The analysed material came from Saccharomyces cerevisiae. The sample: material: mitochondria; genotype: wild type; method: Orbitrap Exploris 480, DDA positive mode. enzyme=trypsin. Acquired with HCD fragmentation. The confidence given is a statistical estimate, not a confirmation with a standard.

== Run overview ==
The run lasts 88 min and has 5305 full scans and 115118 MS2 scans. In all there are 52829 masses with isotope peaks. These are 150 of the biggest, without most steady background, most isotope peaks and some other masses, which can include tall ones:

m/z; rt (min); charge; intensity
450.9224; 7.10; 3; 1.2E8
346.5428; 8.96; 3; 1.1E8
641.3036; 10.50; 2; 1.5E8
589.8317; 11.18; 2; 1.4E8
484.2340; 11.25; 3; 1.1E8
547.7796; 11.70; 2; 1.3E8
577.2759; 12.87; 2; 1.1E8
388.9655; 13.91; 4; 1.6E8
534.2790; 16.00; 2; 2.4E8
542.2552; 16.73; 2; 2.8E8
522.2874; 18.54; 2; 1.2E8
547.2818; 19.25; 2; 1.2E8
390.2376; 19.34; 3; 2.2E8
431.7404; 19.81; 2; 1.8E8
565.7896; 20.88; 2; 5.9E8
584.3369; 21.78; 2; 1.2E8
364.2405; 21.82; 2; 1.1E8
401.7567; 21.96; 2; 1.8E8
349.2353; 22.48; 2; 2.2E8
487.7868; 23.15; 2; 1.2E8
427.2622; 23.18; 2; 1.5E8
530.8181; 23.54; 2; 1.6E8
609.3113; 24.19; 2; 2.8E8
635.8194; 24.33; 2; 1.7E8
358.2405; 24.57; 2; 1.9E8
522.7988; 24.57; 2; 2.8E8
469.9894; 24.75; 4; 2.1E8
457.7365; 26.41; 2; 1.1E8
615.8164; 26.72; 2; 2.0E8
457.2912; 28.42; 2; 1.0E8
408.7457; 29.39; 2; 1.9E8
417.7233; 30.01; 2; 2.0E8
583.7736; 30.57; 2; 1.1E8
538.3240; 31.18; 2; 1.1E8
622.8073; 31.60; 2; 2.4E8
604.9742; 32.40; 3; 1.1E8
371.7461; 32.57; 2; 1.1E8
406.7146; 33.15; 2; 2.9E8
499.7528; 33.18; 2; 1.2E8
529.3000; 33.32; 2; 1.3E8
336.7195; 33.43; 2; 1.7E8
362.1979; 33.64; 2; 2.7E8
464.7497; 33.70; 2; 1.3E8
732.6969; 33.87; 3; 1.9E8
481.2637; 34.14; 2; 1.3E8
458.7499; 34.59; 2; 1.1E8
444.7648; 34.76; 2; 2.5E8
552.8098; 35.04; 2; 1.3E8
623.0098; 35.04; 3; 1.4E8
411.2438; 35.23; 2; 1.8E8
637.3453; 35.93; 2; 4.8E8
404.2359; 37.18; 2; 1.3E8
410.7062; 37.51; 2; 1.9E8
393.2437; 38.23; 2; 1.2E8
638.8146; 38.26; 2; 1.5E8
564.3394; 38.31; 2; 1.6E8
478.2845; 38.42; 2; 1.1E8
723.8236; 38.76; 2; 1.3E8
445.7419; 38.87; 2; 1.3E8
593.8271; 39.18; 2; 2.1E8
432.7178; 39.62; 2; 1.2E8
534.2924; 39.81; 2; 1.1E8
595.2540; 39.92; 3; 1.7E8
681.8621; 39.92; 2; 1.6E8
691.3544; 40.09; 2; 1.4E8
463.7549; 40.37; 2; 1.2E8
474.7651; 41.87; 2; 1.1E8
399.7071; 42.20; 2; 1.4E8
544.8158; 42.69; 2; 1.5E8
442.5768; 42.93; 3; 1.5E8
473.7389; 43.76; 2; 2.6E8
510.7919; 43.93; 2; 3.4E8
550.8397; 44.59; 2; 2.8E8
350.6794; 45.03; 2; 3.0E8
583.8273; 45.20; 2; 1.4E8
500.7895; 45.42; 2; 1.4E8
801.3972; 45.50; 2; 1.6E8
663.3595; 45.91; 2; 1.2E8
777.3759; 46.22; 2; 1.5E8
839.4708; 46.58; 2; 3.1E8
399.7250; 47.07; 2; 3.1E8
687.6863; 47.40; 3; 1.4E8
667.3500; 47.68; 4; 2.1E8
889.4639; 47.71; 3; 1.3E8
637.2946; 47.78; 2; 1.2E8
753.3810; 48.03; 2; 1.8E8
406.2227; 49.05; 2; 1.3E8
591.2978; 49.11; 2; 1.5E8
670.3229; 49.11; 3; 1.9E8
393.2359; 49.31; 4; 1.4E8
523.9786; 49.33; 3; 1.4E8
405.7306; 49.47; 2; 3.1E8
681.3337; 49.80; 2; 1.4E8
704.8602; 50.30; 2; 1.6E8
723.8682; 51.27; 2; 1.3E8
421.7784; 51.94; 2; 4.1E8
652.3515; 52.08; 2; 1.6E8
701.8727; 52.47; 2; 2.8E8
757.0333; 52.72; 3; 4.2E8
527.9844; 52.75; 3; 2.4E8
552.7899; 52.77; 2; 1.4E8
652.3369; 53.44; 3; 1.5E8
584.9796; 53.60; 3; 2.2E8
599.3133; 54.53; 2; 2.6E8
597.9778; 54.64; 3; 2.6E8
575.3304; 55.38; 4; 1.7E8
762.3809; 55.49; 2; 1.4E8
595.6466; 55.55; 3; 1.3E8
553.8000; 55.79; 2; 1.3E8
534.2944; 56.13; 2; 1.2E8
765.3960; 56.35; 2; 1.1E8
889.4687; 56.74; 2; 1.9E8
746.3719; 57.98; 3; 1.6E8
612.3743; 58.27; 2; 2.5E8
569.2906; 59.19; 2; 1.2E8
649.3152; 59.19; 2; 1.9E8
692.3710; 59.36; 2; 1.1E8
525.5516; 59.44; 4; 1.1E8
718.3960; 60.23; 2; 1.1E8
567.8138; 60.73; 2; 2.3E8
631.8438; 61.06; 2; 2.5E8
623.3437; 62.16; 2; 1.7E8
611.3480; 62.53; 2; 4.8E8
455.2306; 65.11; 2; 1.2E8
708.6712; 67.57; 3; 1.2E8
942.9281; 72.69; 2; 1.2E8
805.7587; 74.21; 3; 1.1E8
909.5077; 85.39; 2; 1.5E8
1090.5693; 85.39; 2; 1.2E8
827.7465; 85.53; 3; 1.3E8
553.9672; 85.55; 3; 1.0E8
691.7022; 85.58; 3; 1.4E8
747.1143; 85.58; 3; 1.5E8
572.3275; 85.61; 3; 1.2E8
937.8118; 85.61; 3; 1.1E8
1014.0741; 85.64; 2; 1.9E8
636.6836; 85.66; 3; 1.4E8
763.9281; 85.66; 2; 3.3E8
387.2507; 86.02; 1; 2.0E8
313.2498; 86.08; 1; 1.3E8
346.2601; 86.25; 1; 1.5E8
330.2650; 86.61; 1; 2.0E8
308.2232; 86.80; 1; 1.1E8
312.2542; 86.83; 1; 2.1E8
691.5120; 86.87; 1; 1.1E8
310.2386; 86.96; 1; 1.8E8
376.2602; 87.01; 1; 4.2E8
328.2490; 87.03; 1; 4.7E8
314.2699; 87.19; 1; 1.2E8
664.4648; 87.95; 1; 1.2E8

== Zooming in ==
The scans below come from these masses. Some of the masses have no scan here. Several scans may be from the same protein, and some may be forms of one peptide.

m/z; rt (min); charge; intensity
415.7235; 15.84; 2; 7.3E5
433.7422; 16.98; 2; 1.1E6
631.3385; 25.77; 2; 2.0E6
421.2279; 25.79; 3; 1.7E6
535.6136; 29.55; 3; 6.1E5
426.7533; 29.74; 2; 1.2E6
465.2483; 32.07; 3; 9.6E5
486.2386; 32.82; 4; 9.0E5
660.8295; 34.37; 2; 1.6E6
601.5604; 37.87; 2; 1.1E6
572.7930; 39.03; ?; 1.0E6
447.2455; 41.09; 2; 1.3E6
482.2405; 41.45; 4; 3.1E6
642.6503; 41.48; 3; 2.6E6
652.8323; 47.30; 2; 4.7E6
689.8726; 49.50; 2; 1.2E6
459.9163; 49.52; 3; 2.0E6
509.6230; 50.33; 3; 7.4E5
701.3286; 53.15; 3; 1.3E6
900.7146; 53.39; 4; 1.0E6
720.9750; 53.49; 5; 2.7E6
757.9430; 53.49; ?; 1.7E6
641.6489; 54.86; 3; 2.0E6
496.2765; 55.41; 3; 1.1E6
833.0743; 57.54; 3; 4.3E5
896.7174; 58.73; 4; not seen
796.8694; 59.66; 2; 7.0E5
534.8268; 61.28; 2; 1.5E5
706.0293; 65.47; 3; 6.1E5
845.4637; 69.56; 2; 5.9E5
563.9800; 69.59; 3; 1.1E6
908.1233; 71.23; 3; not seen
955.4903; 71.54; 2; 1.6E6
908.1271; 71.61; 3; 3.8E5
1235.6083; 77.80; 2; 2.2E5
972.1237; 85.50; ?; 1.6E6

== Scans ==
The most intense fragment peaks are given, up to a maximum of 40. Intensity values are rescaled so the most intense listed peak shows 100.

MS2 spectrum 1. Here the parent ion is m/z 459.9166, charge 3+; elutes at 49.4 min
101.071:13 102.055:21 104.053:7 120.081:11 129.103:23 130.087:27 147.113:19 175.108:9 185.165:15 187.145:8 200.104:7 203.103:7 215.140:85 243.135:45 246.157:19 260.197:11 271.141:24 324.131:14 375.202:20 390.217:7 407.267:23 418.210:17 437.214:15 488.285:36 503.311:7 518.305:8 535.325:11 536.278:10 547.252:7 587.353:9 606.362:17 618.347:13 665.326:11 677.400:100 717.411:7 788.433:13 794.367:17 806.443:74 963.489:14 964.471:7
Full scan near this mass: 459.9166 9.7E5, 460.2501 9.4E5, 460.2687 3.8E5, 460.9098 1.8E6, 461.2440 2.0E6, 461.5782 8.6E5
Peptide call: TTLVDMVDLKDK
Reliability: highly likely
Protein: Ubiquinone biosynthesis monooxygenase COQ6, mitochondrial (COQ6, P53318)
Marked peaks: 130.087 = y1-NH3 | 129.103 = y1-H2O | 147.113 = y1 | 963.489 = y8 | 618.347 = y5 | 175.108 = a2 | 503.311 = y4 | 104.053 = imm. M | 717.411 = y6 | 203.103 = b2

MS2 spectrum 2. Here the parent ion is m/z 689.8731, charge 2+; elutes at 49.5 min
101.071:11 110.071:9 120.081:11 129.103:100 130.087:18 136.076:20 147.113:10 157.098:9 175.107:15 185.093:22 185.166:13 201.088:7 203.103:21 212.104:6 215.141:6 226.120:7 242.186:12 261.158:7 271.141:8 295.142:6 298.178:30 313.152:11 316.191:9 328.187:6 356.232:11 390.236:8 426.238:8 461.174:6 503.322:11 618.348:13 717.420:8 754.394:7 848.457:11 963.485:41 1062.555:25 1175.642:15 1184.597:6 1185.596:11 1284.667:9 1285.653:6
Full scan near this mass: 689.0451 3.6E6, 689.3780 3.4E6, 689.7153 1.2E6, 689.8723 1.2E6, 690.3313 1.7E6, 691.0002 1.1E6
Peptide call: TTLVDMVDLKDK via the M+1 peak
Reliability: almost certain
Protein: Ubiquinone biosynthesis monooxygenase COQ6, mitochondrial (COQ6, P53318)
Marked peaks: 129.103 = y1-H2O | 963.485 = y8 | 298.178 = b3-H2O | 1062.555 = y9 | 185.093 = b2-H2O | 203.103 = b2 | 130.087 = y1-NH3 | 1175.642 = y10 | 175.107 = a2 | 618.348 = y5 | 242.186 = int(LK) | 848.457 = y7 | 503.322 = y4 | 147.113 = y1 | 316.191 = b3 | 717.420 = y6 | 390.236 = y3 | 328.187 = int(LVD) | 215.141 = int(TL) | 461.174 = int(DMVD)

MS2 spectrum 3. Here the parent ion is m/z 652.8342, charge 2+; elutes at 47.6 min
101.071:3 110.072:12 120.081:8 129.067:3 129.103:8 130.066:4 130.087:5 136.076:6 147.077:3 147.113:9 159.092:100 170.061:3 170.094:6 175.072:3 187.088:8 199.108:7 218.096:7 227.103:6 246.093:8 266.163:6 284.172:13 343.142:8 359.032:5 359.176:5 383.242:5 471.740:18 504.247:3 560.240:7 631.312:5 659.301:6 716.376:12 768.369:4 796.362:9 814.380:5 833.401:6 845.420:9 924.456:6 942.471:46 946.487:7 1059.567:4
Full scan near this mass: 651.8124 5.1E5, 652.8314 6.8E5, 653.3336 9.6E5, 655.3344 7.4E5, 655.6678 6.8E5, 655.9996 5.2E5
Peptide call: NMIIDTLGGNEK
Reliability: highly likely
Protein: Ubiquinone biosynthesis monooxygenase COQ6, mitochondrial (COQ6, P53318)
Marked peaks: 147.113 = y1 | 246.093 = b2 | 129.103 = y1-H2O | 218.096 = a2 | 946.487 = y9 | 833.401 = y8 | 130.087 = y1-NH3 | 359.176 = b3 | 1059.567 = y10 | 504.247 = y5

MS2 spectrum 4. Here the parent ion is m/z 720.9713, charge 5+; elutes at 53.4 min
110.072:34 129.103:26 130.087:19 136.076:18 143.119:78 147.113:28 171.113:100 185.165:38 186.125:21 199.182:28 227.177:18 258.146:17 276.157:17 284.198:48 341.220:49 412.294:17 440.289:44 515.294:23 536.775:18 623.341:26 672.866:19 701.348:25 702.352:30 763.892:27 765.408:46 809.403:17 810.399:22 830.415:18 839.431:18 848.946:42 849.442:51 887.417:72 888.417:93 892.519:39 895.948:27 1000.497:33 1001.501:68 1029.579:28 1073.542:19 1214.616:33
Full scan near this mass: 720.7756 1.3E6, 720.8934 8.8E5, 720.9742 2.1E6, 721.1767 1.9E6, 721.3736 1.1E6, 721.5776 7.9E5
Peptide call: VALVGDAAHTTHPLAGQGLNM[Oxidation]GQTDVHGLVYALEK via the M+1 peak
Reliability: less likely
Close rivals: VALVGDAAHTTHPLAGQGLN[Deamidated]M[Oxidation]GQTDVHGLVYALEK (less likely)
Either deamidation, or the instrument picked a heavier isotope.
Protein: Ubiquinone biosynthesis monooxygenase COQ6, mitochondrial (COQ6, P53318), if the peptide is right
Marked peaks (first sequence): 171.113 = b2 | 143.119 = a2 | 849.442 = b18^2 isotope | 341.220 = int(ALVG) | 284.198 = b3 | 765.408 = y14^2 | 440.289 = b5 | 848.946 = b18^2 | 892.519 = y8 | 110.072 = imm. H | 147.113 = y1 | 1029.579 = y9 | 895.948 = y16^2 | 129.103 = y1-H2O | 623.341 = y5 | 515.294 = y9^2 | 672.866 = y12^2 | 130.087 = y1-NH3 | 1073.542 = y20^2 | 830.415 = y15-NH3^2 | 136.076 = imm. Y | 412.294 = a5 | 276.157 = y2 | 258.146 = y2-H2O

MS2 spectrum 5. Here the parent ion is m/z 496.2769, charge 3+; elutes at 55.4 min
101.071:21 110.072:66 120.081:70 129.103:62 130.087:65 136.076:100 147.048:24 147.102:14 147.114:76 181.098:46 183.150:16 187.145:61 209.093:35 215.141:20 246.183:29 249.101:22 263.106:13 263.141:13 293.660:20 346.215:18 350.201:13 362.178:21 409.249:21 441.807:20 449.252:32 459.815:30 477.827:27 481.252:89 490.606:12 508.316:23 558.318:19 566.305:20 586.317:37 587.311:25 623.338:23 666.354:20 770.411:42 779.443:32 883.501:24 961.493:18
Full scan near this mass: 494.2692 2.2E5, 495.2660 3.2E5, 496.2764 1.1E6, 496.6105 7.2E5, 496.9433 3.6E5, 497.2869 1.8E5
Peptide call: QPIQHLFDVYVK
Reliability: almost certain
Protein: Arginine--tRNA ligase, mitochondrial (MSR1, P38714)
Marked peaks: 136.076 = imm. Y | 481.252 = b8-H2O^2 | 147.114 = y1 | 120.081 = imm. F | 110.072 = imm. H | 130.087 = y1-NH3 | 129.103 = y1-H2O | 770.411 = y6 | 586.317 = b5-H2O | 209.093 = b2-NH3 | 449.252 = b4-H2O | 246.183 = y2 | 883.501 = y7 | 623.338 = y5 | 508.316 = y4 | 101.071 = a1 | 409.249 = y3 | 566.305 = y9-NH3^2 | 293.660 = b5-H2O^2 | 961.493 = b8-H2O | 263.141 = int(VY) | 263.106 = int(FD) | 350.201 = b6-H2O^2 | 490.606 = p-NH3^3

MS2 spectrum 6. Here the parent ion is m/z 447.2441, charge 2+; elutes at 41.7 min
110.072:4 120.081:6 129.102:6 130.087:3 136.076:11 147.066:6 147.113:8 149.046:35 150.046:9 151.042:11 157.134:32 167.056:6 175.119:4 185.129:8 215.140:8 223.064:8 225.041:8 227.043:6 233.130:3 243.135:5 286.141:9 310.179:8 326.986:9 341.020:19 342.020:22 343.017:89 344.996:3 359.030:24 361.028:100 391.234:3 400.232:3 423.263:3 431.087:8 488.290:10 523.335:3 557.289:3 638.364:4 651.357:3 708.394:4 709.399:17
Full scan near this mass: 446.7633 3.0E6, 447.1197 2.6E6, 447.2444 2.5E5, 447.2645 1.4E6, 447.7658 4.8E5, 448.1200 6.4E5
Peptide call: LEYPPFK
Reliability: highly likely
Protein: Ubiquinone biosynthesis monooxygenase COQ6, mitochondrial (COQ6, P53318)
Marked peaks: 136.076 = imm. Y | 488.290 = y4 | 215.140 = a2 | 147.113 = y1 | 120.081 = imm. F | 129.102 = y1-H2O | 243.135 = b2 | 130.087 = y1-NH3 | 651.357 = y5 | 391.234 = y3

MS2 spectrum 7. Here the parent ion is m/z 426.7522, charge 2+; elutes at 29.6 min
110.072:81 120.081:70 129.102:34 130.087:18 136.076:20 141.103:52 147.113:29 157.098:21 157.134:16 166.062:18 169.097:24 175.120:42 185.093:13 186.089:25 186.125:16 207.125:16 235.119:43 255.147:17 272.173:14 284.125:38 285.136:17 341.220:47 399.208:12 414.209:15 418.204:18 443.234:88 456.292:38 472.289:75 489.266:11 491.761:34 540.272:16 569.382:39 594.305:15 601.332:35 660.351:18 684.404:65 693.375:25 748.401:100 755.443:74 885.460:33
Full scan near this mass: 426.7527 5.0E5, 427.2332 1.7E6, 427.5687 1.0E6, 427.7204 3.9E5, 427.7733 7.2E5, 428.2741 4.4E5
Peptide call: PADIAIPR
Reliability: almost certain
Protein: Arginine--tRNA ligase, mitochondrial (MSR1, P38714)
Marked peaks: 755.443 = y7 | 684.404 = y6 | 141.103 = a2 | 175.120 = y1 | 569.382 = y5 | 284.125 = b3 | 456.292 = y4 | 169.097 = b2 | 255.147 = y2-NH3 | 272.173 = y2

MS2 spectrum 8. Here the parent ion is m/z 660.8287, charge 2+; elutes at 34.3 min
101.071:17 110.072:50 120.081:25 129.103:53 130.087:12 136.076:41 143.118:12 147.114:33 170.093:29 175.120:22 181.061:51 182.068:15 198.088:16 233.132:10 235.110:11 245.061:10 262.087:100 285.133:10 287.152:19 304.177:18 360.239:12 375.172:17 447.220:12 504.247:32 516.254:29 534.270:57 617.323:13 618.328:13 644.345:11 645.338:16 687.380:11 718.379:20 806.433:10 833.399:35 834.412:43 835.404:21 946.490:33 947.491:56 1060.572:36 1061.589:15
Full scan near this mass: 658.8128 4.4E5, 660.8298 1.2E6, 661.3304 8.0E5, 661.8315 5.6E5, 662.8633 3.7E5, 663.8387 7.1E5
Compared with scan 3, the neutral mass is about 15.99 Da heavier. Shared peaks include scan 3's y1, y5, y8 and y9. Moved by the same mass: that scan's b2 to 262.087, b3 to 375.172.
Peptide call: NM[Oxidation]IIDTLGGNEK
Reliability: almost certain
Protein: Ubiquinone biosynthesis monooxygenase COQ6, mitochondrial (COQ6, P53318)
Marked peaks: 262.087 = b2 | 129.103 = y1-H2O | 833.399 = y8 | 946.490 = y9 | 147.114 = y1 | 504.247 = y5 | 718.379 = y7 | 375.172 = b3 | 198.088 = b2-CH4SO | 617.323 = y6 | 447.220 = y4 | 130.087 = y1-NH3 | 245.061 = b2-NH3

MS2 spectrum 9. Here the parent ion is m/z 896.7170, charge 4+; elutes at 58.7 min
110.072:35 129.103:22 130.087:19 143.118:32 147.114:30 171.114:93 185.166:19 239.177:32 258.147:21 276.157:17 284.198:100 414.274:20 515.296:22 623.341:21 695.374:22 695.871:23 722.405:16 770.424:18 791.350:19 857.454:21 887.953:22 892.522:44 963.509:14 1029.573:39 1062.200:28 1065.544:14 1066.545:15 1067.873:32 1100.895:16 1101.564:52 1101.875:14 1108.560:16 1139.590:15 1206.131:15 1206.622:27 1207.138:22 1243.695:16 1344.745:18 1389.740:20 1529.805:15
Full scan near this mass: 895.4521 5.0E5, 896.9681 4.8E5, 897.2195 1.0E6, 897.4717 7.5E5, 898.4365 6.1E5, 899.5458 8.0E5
Peptide call: VALVGDAAHTTHPLAGQGLNMGQTDVHGLVYALEK
Reliability: highly likely
Protein: Ubiquinone biosynthesis monooxygenase COQ6, mitochondrial (COQ6, P53318)
Marked peaks: 284.198 = b3 | 171.114 = b2 | 892.522 = y8 | 1029.573 = y9 | 110.072 = imm. H | 1067.873 = y31^3 | 143.118 = a2 | 147.114 = y1 | 129.103 = y1-H2O | 515.296 = y9^2 | 887.953 = y16^2 | 258.147 = y2-H2O | 623.341 = y5 | 130.087 = y1-NH3 | 1344.745 = y12 | 276.157 = y2 | 1100.895 = y32^3 | 722.405 = y6 | 1243.695 = y11 | 1206.131 = y23^2 | 1529.805 = y14 | 1065.544 = y20^2

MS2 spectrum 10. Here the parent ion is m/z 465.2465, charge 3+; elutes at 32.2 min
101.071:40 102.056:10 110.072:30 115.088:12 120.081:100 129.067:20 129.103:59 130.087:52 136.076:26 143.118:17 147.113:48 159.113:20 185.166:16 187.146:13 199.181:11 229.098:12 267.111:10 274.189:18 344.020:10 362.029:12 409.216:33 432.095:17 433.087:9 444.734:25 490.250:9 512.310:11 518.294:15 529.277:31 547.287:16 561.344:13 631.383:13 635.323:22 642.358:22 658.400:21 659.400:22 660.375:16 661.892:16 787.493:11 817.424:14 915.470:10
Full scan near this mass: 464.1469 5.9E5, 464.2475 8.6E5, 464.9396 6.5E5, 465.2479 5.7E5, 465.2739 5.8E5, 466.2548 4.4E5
Peptide call: TTLVDM[Oxidation]VDLKDK
Reliability: about even
Protein: Ubiquinone biosynthesis monooxygenase COQ6, mitochondrial (COQ6, P53318), if the peptide is right
Marked peaks: 129.103 = y1-H2O | 130.087 = y1-NH3 | 147.113 = y1 | 490.250 = y8^2

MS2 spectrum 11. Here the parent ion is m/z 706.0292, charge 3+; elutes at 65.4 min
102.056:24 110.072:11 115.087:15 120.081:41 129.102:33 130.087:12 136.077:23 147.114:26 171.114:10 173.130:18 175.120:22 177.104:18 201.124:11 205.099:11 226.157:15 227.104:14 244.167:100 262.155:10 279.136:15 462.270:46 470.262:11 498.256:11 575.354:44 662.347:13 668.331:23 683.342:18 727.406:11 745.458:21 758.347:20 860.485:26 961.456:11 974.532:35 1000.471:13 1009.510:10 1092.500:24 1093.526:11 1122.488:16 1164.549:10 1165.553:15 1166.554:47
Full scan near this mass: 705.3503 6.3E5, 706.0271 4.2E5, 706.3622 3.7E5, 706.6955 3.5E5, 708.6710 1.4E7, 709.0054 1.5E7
Peptide call: unknown

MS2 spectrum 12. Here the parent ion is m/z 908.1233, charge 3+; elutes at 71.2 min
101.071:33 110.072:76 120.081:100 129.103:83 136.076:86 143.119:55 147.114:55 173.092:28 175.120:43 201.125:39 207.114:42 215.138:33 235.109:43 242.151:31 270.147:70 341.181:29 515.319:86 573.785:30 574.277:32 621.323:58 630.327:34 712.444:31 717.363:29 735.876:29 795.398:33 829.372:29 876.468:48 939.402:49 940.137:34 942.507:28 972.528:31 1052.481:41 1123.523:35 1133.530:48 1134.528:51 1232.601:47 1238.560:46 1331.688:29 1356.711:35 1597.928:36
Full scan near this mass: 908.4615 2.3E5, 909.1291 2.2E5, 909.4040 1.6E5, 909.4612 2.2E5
Peptide call: ALHDISGIDHSLILNALESTNSMDR
Reliability: highly likely
Protein: Arginine--tRNA ligase, mitochondrial (MSR1, P38714)
Marked peaks: 110.072 = imm. H | 621.323 = b12-H2O^2 | 939.402 = y8 | 175.120 = y1 | 1052.481 = y9 | 1123.523 = y10 | 630.327 = b12^2 | 573.785 = b11^2

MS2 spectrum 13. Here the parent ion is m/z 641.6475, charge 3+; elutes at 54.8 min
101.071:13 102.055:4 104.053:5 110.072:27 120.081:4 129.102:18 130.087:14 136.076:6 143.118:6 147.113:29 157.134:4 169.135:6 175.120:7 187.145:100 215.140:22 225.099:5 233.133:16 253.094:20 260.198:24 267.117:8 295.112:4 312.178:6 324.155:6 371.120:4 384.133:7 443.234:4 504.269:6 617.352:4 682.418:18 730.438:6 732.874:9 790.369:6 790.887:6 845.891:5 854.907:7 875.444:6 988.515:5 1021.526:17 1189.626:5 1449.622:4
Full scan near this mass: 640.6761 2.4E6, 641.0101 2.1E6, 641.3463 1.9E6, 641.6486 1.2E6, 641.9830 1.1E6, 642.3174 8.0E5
Peptide call: TLEDGSMDTDKLIEDIK
Reliability: almost certain
Protein: Ubiquinone biosynthesis monooxygenase COQ6, mitochondrial (COQ6, P53318)
Marked peaks: 187.145 = a2 | 147.113 = y1 | 260.198 = y2 | 215.140 = b2 | 129.102 = y1-H2O | 130.087 = y1-NH3 | 732.874 = y13^2 | 854.907 = y15^2 | 730.438 = y6 | 504.269 = y4 | 1189.626 = y10 | 845.891 = y15-H2O^2 | 104.053 = imm. M | 102.055 = imm. E | 617.352 = y5

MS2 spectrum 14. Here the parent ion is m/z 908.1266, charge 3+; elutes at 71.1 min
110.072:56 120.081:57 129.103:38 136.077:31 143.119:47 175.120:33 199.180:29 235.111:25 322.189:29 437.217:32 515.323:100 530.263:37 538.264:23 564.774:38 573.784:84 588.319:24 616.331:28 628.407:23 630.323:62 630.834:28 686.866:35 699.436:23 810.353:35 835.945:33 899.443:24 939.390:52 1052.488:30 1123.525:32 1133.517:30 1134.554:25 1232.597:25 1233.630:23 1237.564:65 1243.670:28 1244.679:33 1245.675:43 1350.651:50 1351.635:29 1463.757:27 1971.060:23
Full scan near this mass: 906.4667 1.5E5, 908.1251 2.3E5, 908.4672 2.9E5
Same precursor as scan 12 and at about the same time. Shared peaks include that scan's b11^2, b12^2, y1, y8, y9 and y10.
Peptide call: ALHDISGIDHSLILNALESTNSMDR
Reliability: almost certain
Protein: Arginine--tRNA ligase, mitochondrial (MSR1, P38714)
Marked peaks: 573.784 = b11^2 | 1237.564 = y11 | 630.323 = b12^2 | 110.072 = imm. H | 939.390 = y8 | 1350.651 = y12 | 564.774 = b11-H2O^2 | 530.263 = b10^2 | 686.866 = b13^2 | 810.353 = y7 | 175.120 = y1 | 835.945 = b16^2 | 1123.525 = y10 | 437.217 = b4 | 1052.488 = y9 | 322.189 = b3 | 1134.554 = y21-H2O^2

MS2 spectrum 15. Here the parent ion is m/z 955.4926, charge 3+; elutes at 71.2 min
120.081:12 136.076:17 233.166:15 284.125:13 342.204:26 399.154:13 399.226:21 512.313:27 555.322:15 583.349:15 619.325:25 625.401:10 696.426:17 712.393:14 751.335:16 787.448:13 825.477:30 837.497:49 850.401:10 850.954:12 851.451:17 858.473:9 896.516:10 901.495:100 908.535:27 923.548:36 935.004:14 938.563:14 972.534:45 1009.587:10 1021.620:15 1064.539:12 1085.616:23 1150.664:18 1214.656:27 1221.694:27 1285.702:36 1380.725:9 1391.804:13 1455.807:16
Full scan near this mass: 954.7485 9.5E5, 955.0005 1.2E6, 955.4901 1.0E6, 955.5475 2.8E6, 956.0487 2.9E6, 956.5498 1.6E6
Peptide call: FLPTGPIAHLPMPENNATLVWSSSER
Reliability: about even
Protein: Ubiquinone biosynthesis monooxygenase COQ6, mitochondrial (COQ6, P53318), if the peptide is right
Marked peaks: 751.335 = y6 | 233.166 = a2 | 120.081 = imm. F | 1064.539 = y9 | 850.401 = y7

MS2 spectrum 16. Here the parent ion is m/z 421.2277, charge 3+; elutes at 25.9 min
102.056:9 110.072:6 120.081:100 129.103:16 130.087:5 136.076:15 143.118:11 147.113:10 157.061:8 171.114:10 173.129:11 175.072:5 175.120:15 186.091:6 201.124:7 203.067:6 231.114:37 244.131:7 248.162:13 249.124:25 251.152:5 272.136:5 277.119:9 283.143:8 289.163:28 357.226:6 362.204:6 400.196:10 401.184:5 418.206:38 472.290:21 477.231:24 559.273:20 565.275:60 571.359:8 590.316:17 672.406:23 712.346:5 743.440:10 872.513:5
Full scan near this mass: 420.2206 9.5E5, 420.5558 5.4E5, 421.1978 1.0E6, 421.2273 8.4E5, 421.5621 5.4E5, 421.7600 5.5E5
Peptide call: KDSIDIIDNTK
Reliability: almost certain
Protein: Ubiquinone biosynthesis monooxygenase COQ6, mitochondrial (COQ6, P53318)
Marked peaks: 477.231 = y4 | 559.273 = b5 | 590.316 = y5 | 129.103 = y1-H2O | 248.162 = y2 | 147.113 = y1 | 244.131 = b2 | 362.204 = y3 | 130.087 = y1-NH3

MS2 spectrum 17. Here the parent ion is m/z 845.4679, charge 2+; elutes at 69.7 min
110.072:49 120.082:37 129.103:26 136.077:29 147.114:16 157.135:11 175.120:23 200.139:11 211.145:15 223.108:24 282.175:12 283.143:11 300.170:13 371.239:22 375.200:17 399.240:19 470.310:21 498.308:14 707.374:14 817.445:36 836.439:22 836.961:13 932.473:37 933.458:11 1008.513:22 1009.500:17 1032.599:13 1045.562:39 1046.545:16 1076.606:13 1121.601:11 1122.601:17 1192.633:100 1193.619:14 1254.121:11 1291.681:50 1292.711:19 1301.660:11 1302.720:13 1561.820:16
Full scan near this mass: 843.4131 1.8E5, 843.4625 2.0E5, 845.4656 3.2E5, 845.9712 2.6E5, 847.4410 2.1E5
Peptide call: KGNVVFLDTILDEAR
Reliability: almost certain
Protein: Arginine--tRNA ligase, mitochondrial (MSR1, P38714)
Marked peaks: 1192.633 = y10 | 1291.681 = y11 | 1045.562 = y9 | 120.082 = imm. F | 932.473 = y8 | 817.445 = y7 | 175.120 = y1 | 371.239 = a4 | 470.310 = a5 | 399.240 = b4 | 375.200 = y3 | 1561.820 = y14 | 498.308 = b5 | 300.170 = b3 | 836.961 = p-NH3^2 | 283.143 = b3-NH3

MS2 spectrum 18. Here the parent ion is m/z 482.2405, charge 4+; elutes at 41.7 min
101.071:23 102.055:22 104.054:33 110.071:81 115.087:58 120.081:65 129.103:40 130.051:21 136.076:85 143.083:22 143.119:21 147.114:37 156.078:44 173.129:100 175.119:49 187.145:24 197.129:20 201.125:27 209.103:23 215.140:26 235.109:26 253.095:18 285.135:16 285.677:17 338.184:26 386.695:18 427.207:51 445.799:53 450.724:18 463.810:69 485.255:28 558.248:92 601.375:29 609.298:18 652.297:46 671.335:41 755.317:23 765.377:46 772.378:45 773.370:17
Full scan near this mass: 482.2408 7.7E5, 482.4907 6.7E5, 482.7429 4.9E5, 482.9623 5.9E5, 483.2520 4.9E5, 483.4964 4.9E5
Peptide call: SIHFLENNAGATLMHDR
Reliability: almost certain
Protein: Ubiquinone biosynthesis monooxygenase COQ6, mitochondrial (COQ6, P53318)
Marked peaks: 173.129 = a2 | 558.248 = y4 | 110.071 = imm. H | 120.081 = imm. F | 427.207 = y3 | 175.119 = y1 | 772.378 = y6 | 671.335 = y5 | 104.054 = imm. M | 485.255 = b4 | 201.125 = b2 | 215.140 = int(TL) | 338.184 = b3 | 187.145 = int(TL-CO) | 102.055 = imm. E | 197.129 = int(TL-H2O) | 253.095 = int(HD) | 450.724 = y8^2 | 386.695 = y6^2 | 285.135 = int(HF)

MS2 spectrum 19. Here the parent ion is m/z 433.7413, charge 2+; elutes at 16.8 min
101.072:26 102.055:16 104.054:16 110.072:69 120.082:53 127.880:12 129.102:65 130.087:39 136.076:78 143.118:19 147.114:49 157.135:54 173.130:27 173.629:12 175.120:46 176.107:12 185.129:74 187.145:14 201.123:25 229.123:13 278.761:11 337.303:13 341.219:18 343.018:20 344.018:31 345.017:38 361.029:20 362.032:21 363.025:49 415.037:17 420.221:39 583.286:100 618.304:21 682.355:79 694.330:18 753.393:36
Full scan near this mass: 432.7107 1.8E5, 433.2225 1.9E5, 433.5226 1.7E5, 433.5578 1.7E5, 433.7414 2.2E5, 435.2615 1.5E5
Peptide call: LAVYSASR
Reliability: almost certain
Protein: Arginine--tRNA ligase, mitochondrial (MSR1, P38714)
Marked peaks: 583.286 = y5 | 682.355 = y6 | 136.076 = imm. Y | 185.129 = b2 | 157.135 = a2 | 175.120 = y1 | 420.221 = y4 | 753.393 = y7

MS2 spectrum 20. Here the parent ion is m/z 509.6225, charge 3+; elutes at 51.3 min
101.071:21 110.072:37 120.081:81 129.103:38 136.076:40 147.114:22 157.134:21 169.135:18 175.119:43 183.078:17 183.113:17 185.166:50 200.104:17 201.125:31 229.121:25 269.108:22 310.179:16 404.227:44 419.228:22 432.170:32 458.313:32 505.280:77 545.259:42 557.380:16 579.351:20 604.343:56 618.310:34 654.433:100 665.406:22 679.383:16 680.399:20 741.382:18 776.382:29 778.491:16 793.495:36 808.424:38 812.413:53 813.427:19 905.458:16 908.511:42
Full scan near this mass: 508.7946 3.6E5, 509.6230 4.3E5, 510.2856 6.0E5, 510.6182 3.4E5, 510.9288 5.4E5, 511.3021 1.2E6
Peptide call: LYHTNFPPVVALR
Reliability: highly likely
Protein: Ubiquinone biosynthesis monooxygenase COQ6, mitochondrial (COQ6, P53318)
Marked peaks: 654.433 = y6 | 120.081 = imm. F | 175.119 = y1 | 136.076 = imm. Y | 110.072 = imm. H | 458.313 = y4 | 776.382 = b6 | 557.380 = y5

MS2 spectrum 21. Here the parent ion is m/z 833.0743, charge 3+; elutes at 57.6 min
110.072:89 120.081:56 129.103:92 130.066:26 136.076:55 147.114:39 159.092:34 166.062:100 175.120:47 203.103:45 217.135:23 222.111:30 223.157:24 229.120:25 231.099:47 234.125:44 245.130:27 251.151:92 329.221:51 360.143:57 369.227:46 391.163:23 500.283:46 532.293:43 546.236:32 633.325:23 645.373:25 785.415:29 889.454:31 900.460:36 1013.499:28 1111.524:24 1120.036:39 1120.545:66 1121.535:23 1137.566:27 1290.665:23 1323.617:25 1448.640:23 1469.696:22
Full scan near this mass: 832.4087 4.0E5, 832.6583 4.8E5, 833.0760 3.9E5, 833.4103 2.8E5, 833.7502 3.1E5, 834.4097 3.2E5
Peptide call: TEEIYATLKDESDIDEIYPPR
Reliability: highly likely
Protein: Ubiquinone biosynthesis monooxygenase COQ6, mitochondrial (COQ6, P53318)
Marked peaks: 360.143 = b3 | 136.076 = imm. Y | 175.120 = y1 | 231.099 = b2 | 369.227 = y3 | 203.103 = a2 | 532.293 = y4 | 889.454 = y7 | 645.373 = y5

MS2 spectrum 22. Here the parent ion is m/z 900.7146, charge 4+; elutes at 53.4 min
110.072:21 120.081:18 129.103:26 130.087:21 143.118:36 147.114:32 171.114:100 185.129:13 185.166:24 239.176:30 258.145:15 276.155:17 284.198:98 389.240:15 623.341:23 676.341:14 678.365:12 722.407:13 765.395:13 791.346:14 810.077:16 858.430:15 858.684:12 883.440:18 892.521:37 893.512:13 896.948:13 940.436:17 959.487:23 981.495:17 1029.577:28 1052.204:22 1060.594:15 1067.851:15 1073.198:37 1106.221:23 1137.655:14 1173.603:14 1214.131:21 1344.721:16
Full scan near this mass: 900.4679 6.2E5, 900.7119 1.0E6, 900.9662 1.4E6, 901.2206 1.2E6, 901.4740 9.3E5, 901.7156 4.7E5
Compared with scan 9, this peptide measures about 15.99 Da heavier. Shared peaks include that scan's b3, y1, y2, y5, y6, y8, y9 and y12. Moved by the same mass, divided by the ion's charge: that scan's y23^2 to 1214.131, y31^3 to 1073.198, y32^3 to 1106.221.
Peptide call: VALVGDAAHTTHPLAGQGLNM[Oxidation]GQTDVHGLVYALEK
Reliability: highly likely
Protein: Ubiquinone biosynthesis monooxygenase COQ6, mitochondrial (COQ6, P53318)
Marked peaks: 171.114 = b2 | 284.198 = b3 | 1073.198 = y31^3 | 892.521 = y8 | 143.118 = a2 | 147.114 = y1 | 1029.577 = y9 | 129.103 = y1-H2O | 623.341 = y5 | 1106.221 = y32^3 | 130.087 = y1-NH3 | 110.072 = imm. H | 1214.131 = y23^2 | 276.155 = y2 | 1344.721 = y12 | 258.145 = y2-H2O | 389.240 = y3 | 1173.603 = b12 | 185.129 = int(AL) | 722.407 = y6 | 765.395 = y14^2

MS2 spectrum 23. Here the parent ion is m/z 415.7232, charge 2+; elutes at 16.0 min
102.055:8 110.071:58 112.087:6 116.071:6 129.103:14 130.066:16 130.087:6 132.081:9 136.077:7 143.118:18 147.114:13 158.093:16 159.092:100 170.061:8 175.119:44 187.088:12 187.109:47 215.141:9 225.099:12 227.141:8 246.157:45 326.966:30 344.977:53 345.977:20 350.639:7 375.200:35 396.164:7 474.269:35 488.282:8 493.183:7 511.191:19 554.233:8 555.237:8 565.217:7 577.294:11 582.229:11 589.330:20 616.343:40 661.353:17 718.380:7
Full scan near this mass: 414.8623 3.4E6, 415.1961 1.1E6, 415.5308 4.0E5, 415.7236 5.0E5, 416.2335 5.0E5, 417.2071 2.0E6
Peptide call: DVGAAIER
Reliability: highly likely
Protein: Arginine--tRNA ligase, mitochondrial (MSR1, P38714)
Marked peaks: 187.109 = a2 | 175.119 = y1 | 616.343 = y6 | 158.093 = y1-NH3 | 488.282 = y4 | 102.055 = imm. E | 112.087 = imm. R-NH3

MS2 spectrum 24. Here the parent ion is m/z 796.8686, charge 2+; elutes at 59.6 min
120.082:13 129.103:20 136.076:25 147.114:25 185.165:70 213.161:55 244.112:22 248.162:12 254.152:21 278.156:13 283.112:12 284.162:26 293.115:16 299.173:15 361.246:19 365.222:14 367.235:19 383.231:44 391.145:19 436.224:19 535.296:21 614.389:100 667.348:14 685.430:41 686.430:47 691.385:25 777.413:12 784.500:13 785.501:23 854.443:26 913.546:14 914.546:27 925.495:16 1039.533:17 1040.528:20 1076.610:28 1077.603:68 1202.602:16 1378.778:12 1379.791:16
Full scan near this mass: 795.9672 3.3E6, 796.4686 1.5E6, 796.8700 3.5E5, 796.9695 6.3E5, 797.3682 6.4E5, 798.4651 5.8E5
Peptide call: GWM[Oxidation]YNAYGVVASMK
Reliability: almost certain
Protein: Ubiquinone biosynthesis monooxygenase COQ6, mitochondrial (COQ6, P53318)
Marked peaks: 854.443 = y8 | 691.385 = y7 | 136.076 = imm. Y | 147.114 = y1 | 244.112 = b2 | 535.296 = y5 | 1040.528 = y10 isotope | 129.103 = y1-H2O | 391.145 = b3 | 436.224 = y4 | 1039.533 = y10 | 1202.602 = y11 | 925.495 = y9 | 278.156 = y2

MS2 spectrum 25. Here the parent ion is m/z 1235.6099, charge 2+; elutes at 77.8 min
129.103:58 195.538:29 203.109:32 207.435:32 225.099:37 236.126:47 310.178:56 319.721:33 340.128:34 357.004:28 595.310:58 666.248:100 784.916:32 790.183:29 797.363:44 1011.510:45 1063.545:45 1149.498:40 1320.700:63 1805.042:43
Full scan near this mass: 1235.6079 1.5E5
Peptide call: HSDPNDPLSWPLVTLSN[Deamidated]GEVYK via the M+1 peak
Reliability: highly likely
Protein: Ubiquinone biosynthesis monooxygenase COQ6, mitochondrial (COQ6, P53318)
Marked peaks: 666.248 = b6 | 1320.700 = y12 | 595.310 = y5 | 129.103 = y1-H2O | 310.178 = y2 | 1011.510 = y9 | 797.363 = y7 | 1149.498 = b10 | 225.099 = b2 | 340.128 = b3

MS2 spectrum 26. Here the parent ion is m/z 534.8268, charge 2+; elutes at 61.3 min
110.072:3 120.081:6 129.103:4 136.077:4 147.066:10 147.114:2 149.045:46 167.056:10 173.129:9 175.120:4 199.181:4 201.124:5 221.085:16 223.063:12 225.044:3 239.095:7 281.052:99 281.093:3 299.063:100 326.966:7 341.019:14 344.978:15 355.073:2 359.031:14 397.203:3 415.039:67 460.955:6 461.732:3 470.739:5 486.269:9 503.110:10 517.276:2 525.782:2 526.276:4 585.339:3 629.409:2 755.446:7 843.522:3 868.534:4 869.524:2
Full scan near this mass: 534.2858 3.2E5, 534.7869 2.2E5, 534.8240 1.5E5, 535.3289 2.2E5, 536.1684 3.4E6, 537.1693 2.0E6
Peptide call: SLLGLVPVDR
Reliability: more likely than not
Protein: Arginine--tRNA ligase, mitochondrial (MSR1, P38714), if the peptide is right
Marked peaks: 173.129 = a2 | 486.269 = y4 | 755.446 = y7 | 201.124 = b2 | 868.534 = y8 | 175.120 = y1 | 585.339 = y5

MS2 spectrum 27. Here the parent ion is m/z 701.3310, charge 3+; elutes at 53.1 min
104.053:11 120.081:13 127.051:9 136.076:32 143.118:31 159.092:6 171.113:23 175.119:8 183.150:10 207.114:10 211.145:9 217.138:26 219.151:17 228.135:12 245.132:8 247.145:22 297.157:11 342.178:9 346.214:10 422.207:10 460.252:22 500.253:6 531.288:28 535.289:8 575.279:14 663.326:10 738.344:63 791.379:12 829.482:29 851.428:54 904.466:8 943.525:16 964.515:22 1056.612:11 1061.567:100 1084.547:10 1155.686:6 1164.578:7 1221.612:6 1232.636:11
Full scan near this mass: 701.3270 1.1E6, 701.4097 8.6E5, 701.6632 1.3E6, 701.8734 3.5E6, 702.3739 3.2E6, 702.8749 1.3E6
Peptide call: MLSFEGDTGPYLQYTHSR
Reliability: highly likely
Protein: Arginine--tRNA ligase, mitochondrial (MSR1, P38714)
Marked peaks: 136.076 = imm. Y | 217.138 = a2 | 120.081 = imm. F | 791.379 = y6 | 104.053 = imm. M | 663.326 = y5 | 245.132 = b2 | 904.466 = y7 | 175.119 = y1 | 1164.578 = y9 | 500.253 = y4 | 1221.612 = y10
Probable second peptide in the scan: GLGNPLLYDGVER, 2+, precursor 701.87. Ions: 171.113 = b2 | 228.135 = b3 | 342.178 = b4 | 460.252 = y4 | 575.279 = y5 | 738.344 = y6 | 851.428 = y7 | 964.515 = y8 | 1061.567 = y9 | 1232.636 = y11

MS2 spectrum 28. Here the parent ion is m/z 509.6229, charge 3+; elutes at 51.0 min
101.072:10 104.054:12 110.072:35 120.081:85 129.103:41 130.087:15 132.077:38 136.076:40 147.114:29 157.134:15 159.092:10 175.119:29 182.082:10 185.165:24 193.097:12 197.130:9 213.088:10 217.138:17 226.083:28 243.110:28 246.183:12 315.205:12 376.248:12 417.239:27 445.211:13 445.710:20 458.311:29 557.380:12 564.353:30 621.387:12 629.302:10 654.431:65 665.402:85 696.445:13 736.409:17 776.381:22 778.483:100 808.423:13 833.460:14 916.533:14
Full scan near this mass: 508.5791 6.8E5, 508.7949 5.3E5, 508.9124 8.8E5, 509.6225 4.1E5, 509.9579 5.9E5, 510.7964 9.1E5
The same precursor as scan 20 and at about the same time. Recurring here: scan 20's b6, y1, y4, y5 and y6.
Peptide call: LYHTNFPPVVALR
Reliability: almost certain
Protein: Ubiquinone biosynthesis monooxygenase COQ6, mitochondrial (COQ6, P53318)
Marked peaks: 120.081 = imm. F | 654.431 = y6 | 136.076 = imm. Y | 110.072 = imm. H | 458.311 = y4 | 175.119 = y1 | 776.381 = b6 | 557.380 = y5 | 376.248 = y7^2 | 629.302 = b5

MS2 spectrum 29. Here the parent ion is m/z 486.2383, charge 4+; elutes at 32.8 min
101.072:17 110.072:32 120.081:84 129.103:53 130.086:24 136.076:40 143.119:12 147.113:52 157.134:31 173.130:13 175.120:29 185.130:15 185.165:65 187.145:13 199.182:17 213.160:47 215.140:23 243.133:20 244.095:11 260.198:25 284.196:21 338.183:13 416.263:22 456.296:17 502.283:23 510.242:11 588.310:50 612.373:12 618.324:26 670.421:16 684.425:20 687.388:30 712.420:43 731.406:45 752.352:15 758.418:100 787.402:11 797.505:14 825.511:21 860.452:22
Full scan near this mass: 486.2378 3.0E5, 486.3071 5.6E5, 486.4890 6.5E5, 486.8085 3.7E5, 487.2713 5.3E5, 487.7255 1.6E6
Peptide call: SIHFLENNAGATLM[Oxidation]HDR
Reliability: about even
Protein: Ubiquinone biosynthesis monooxygenase COQ6, mitochondrial (COQ6, P53318), if the peptide is right
Marked peaks: 120.081 = imm. F | 110.072 = imm. H | 175.120 = y1 | 243.133 = b4^2 | 173.130 = a2 | 338.183 = b3 | 510.242 = y4-CH4SO

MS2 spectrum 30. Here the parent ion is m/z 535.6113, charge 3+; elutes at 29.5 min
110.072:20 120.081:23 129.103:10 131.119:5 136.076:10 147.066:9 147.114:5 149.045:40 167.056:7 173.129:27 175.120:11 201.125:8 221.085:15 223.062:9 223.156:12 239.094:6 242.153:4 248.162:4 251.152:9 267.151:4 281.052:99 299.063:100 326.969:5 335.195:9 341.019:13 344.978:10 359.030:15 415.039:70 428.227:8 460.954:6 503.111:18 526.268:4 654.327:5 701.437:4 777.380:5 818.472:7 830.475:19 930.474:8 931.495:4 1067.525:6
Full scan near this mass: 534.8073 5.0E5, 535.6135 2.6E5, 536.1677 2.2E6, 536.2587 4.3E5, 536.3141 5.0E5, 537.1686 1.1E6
Peptide call: SLSIHHYIQTYSR
Reliability: almost certain
Protein: Arginine--tRNA ligase, mitochondrial (MSR1, P38714)
Marked peaks: 173.129 = a2 | 110.072 = imm. H | 175.120 = y1 | 136.076 = imm. Y | 201.125 = b2 | 930.474 = y7 | 1067.525 = y8 | 654.327 = y5 | 526.268 = y4

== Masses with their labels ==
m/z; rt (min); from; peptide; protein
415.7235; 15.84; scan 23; DVGAAIER; MSR1
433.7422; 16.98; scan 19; LAVYSASR; MSR1
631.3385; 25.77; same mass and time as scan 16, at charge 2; KDSIDIIDNTK; COQ6
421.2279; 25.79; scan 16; KDSIDIIDNTK; COQ6
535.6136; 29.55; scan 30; SLSIHHYIQTYSR; MSR1
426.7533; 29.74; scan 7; PADIAIPR; MSR1
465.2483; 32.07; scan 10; TTLVDM[Oxidation]VDLKDK (uncertain); COQ6, if the peptide is right
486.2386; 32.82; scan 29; SIHFLENNAGATLM[Oxidation]HDR (uncertain); COQ6, if the peptide is right
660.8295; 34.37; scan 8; NM[Oxidation]IIDTLGGNEK; COQ6
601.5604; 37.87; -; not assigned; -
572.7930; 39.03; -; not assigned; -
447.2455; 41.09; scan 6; LEYPPFK; COQ6
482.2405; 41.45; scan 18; SIHFLENNAGATLMHDR; COQ6
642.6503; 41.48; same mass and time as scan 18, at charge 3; SIHFLENNAGATLMHDR; COQ6
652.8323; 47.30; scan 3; NMIIDTLGGNEK; COQ6
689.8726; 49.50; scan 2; TTLVDMVDLKDK via the M+1 peak; COQ6
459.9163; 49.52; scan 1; TTLVDMVDLKDK; COQ6
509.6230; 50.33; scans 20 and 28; LYHTNFPPVVALR; COQ6
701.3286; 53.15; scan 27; MLSFEGDTGPYLQYTHSR; MSR1
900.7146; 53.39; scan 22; VALVGDAAHTTHPLAGQGLNM[Oxidation]GQTDVHGLVYALEK; COQ6
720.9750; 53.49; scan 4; VALVGDAAHTTHPLAGQGLNM[Oxidation]GQTDVHGLVYALEK via the M+1 peak (only a guess); COQ6, if the peptide is right
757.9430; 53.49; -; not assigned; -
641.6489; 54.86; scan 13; TLEDGSMDTDKLIEDIK; COQ6
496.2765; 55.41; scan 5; QPIQHLFDVYVK; MSR1
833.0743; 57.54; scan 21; TEEIYATLKDESDIDEIYPPR; COQ6
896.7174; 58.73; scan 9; VALVGDAAHTTHPLAGQGLNMGQTDVHGLVYALEK; COQ6
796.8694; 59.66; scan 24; GWM[Oxidation]YNAYGVVASMK; COQ6
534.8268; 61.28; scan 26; SLLGLVPVDR (uncertain); MSR1, if the peptide is right
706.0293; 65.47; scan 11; not assigned; -
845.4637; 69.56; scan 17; KGNVVFLDTILDEAR; MSR1
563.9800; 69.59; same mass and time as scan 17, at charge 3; KGNVVFLDTILDEAR; MSR1
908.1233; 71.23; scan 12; ALHDISGIDHSLILNALESTNSMDR; MSR1
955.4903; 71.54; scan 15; FLPTGPIAHLPMPENNATLVWSSSER (uncertain); COQ6, if the peptide is right
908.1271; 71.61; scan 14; ALHDISGIDHSLILNALESTNSMDR; MSR1
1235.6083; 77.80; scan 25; HSDPNDPLSWPLVTLSN[Deamidated]GEVYK via the M+1 peak; COQ6
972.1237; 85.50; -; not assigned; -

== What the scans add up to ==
- Scans 1, 2, 3, 6, 8, 9, 13, 16, 18, 20, 21, 22, 24, 25 and 28: 11 peptides of Ubiquinone biosynthesis monooxygenase COQ6, mitochondrial (COQ6, P53318). These scans cover residues 57-68, 91-107, 156-166, 172-193, 217-237, 303-319, 322-342, 369-403, 441-453 and 468-479 of its 479 residues. Scans 4, 10, 15 and 29 may belong here too.
- Scans 5, 7, 12, 14, 17, 19, 23, 27 and 30: 8 peptides of Arginine--tRNA ligase, mitochondrial (MSR1, P38714). These scans cover residues 80-104, 251-262, 307-319, 387-394, 448-462, 514-531 and 610-625 of its 643 residues. Scan 26 may belong here too.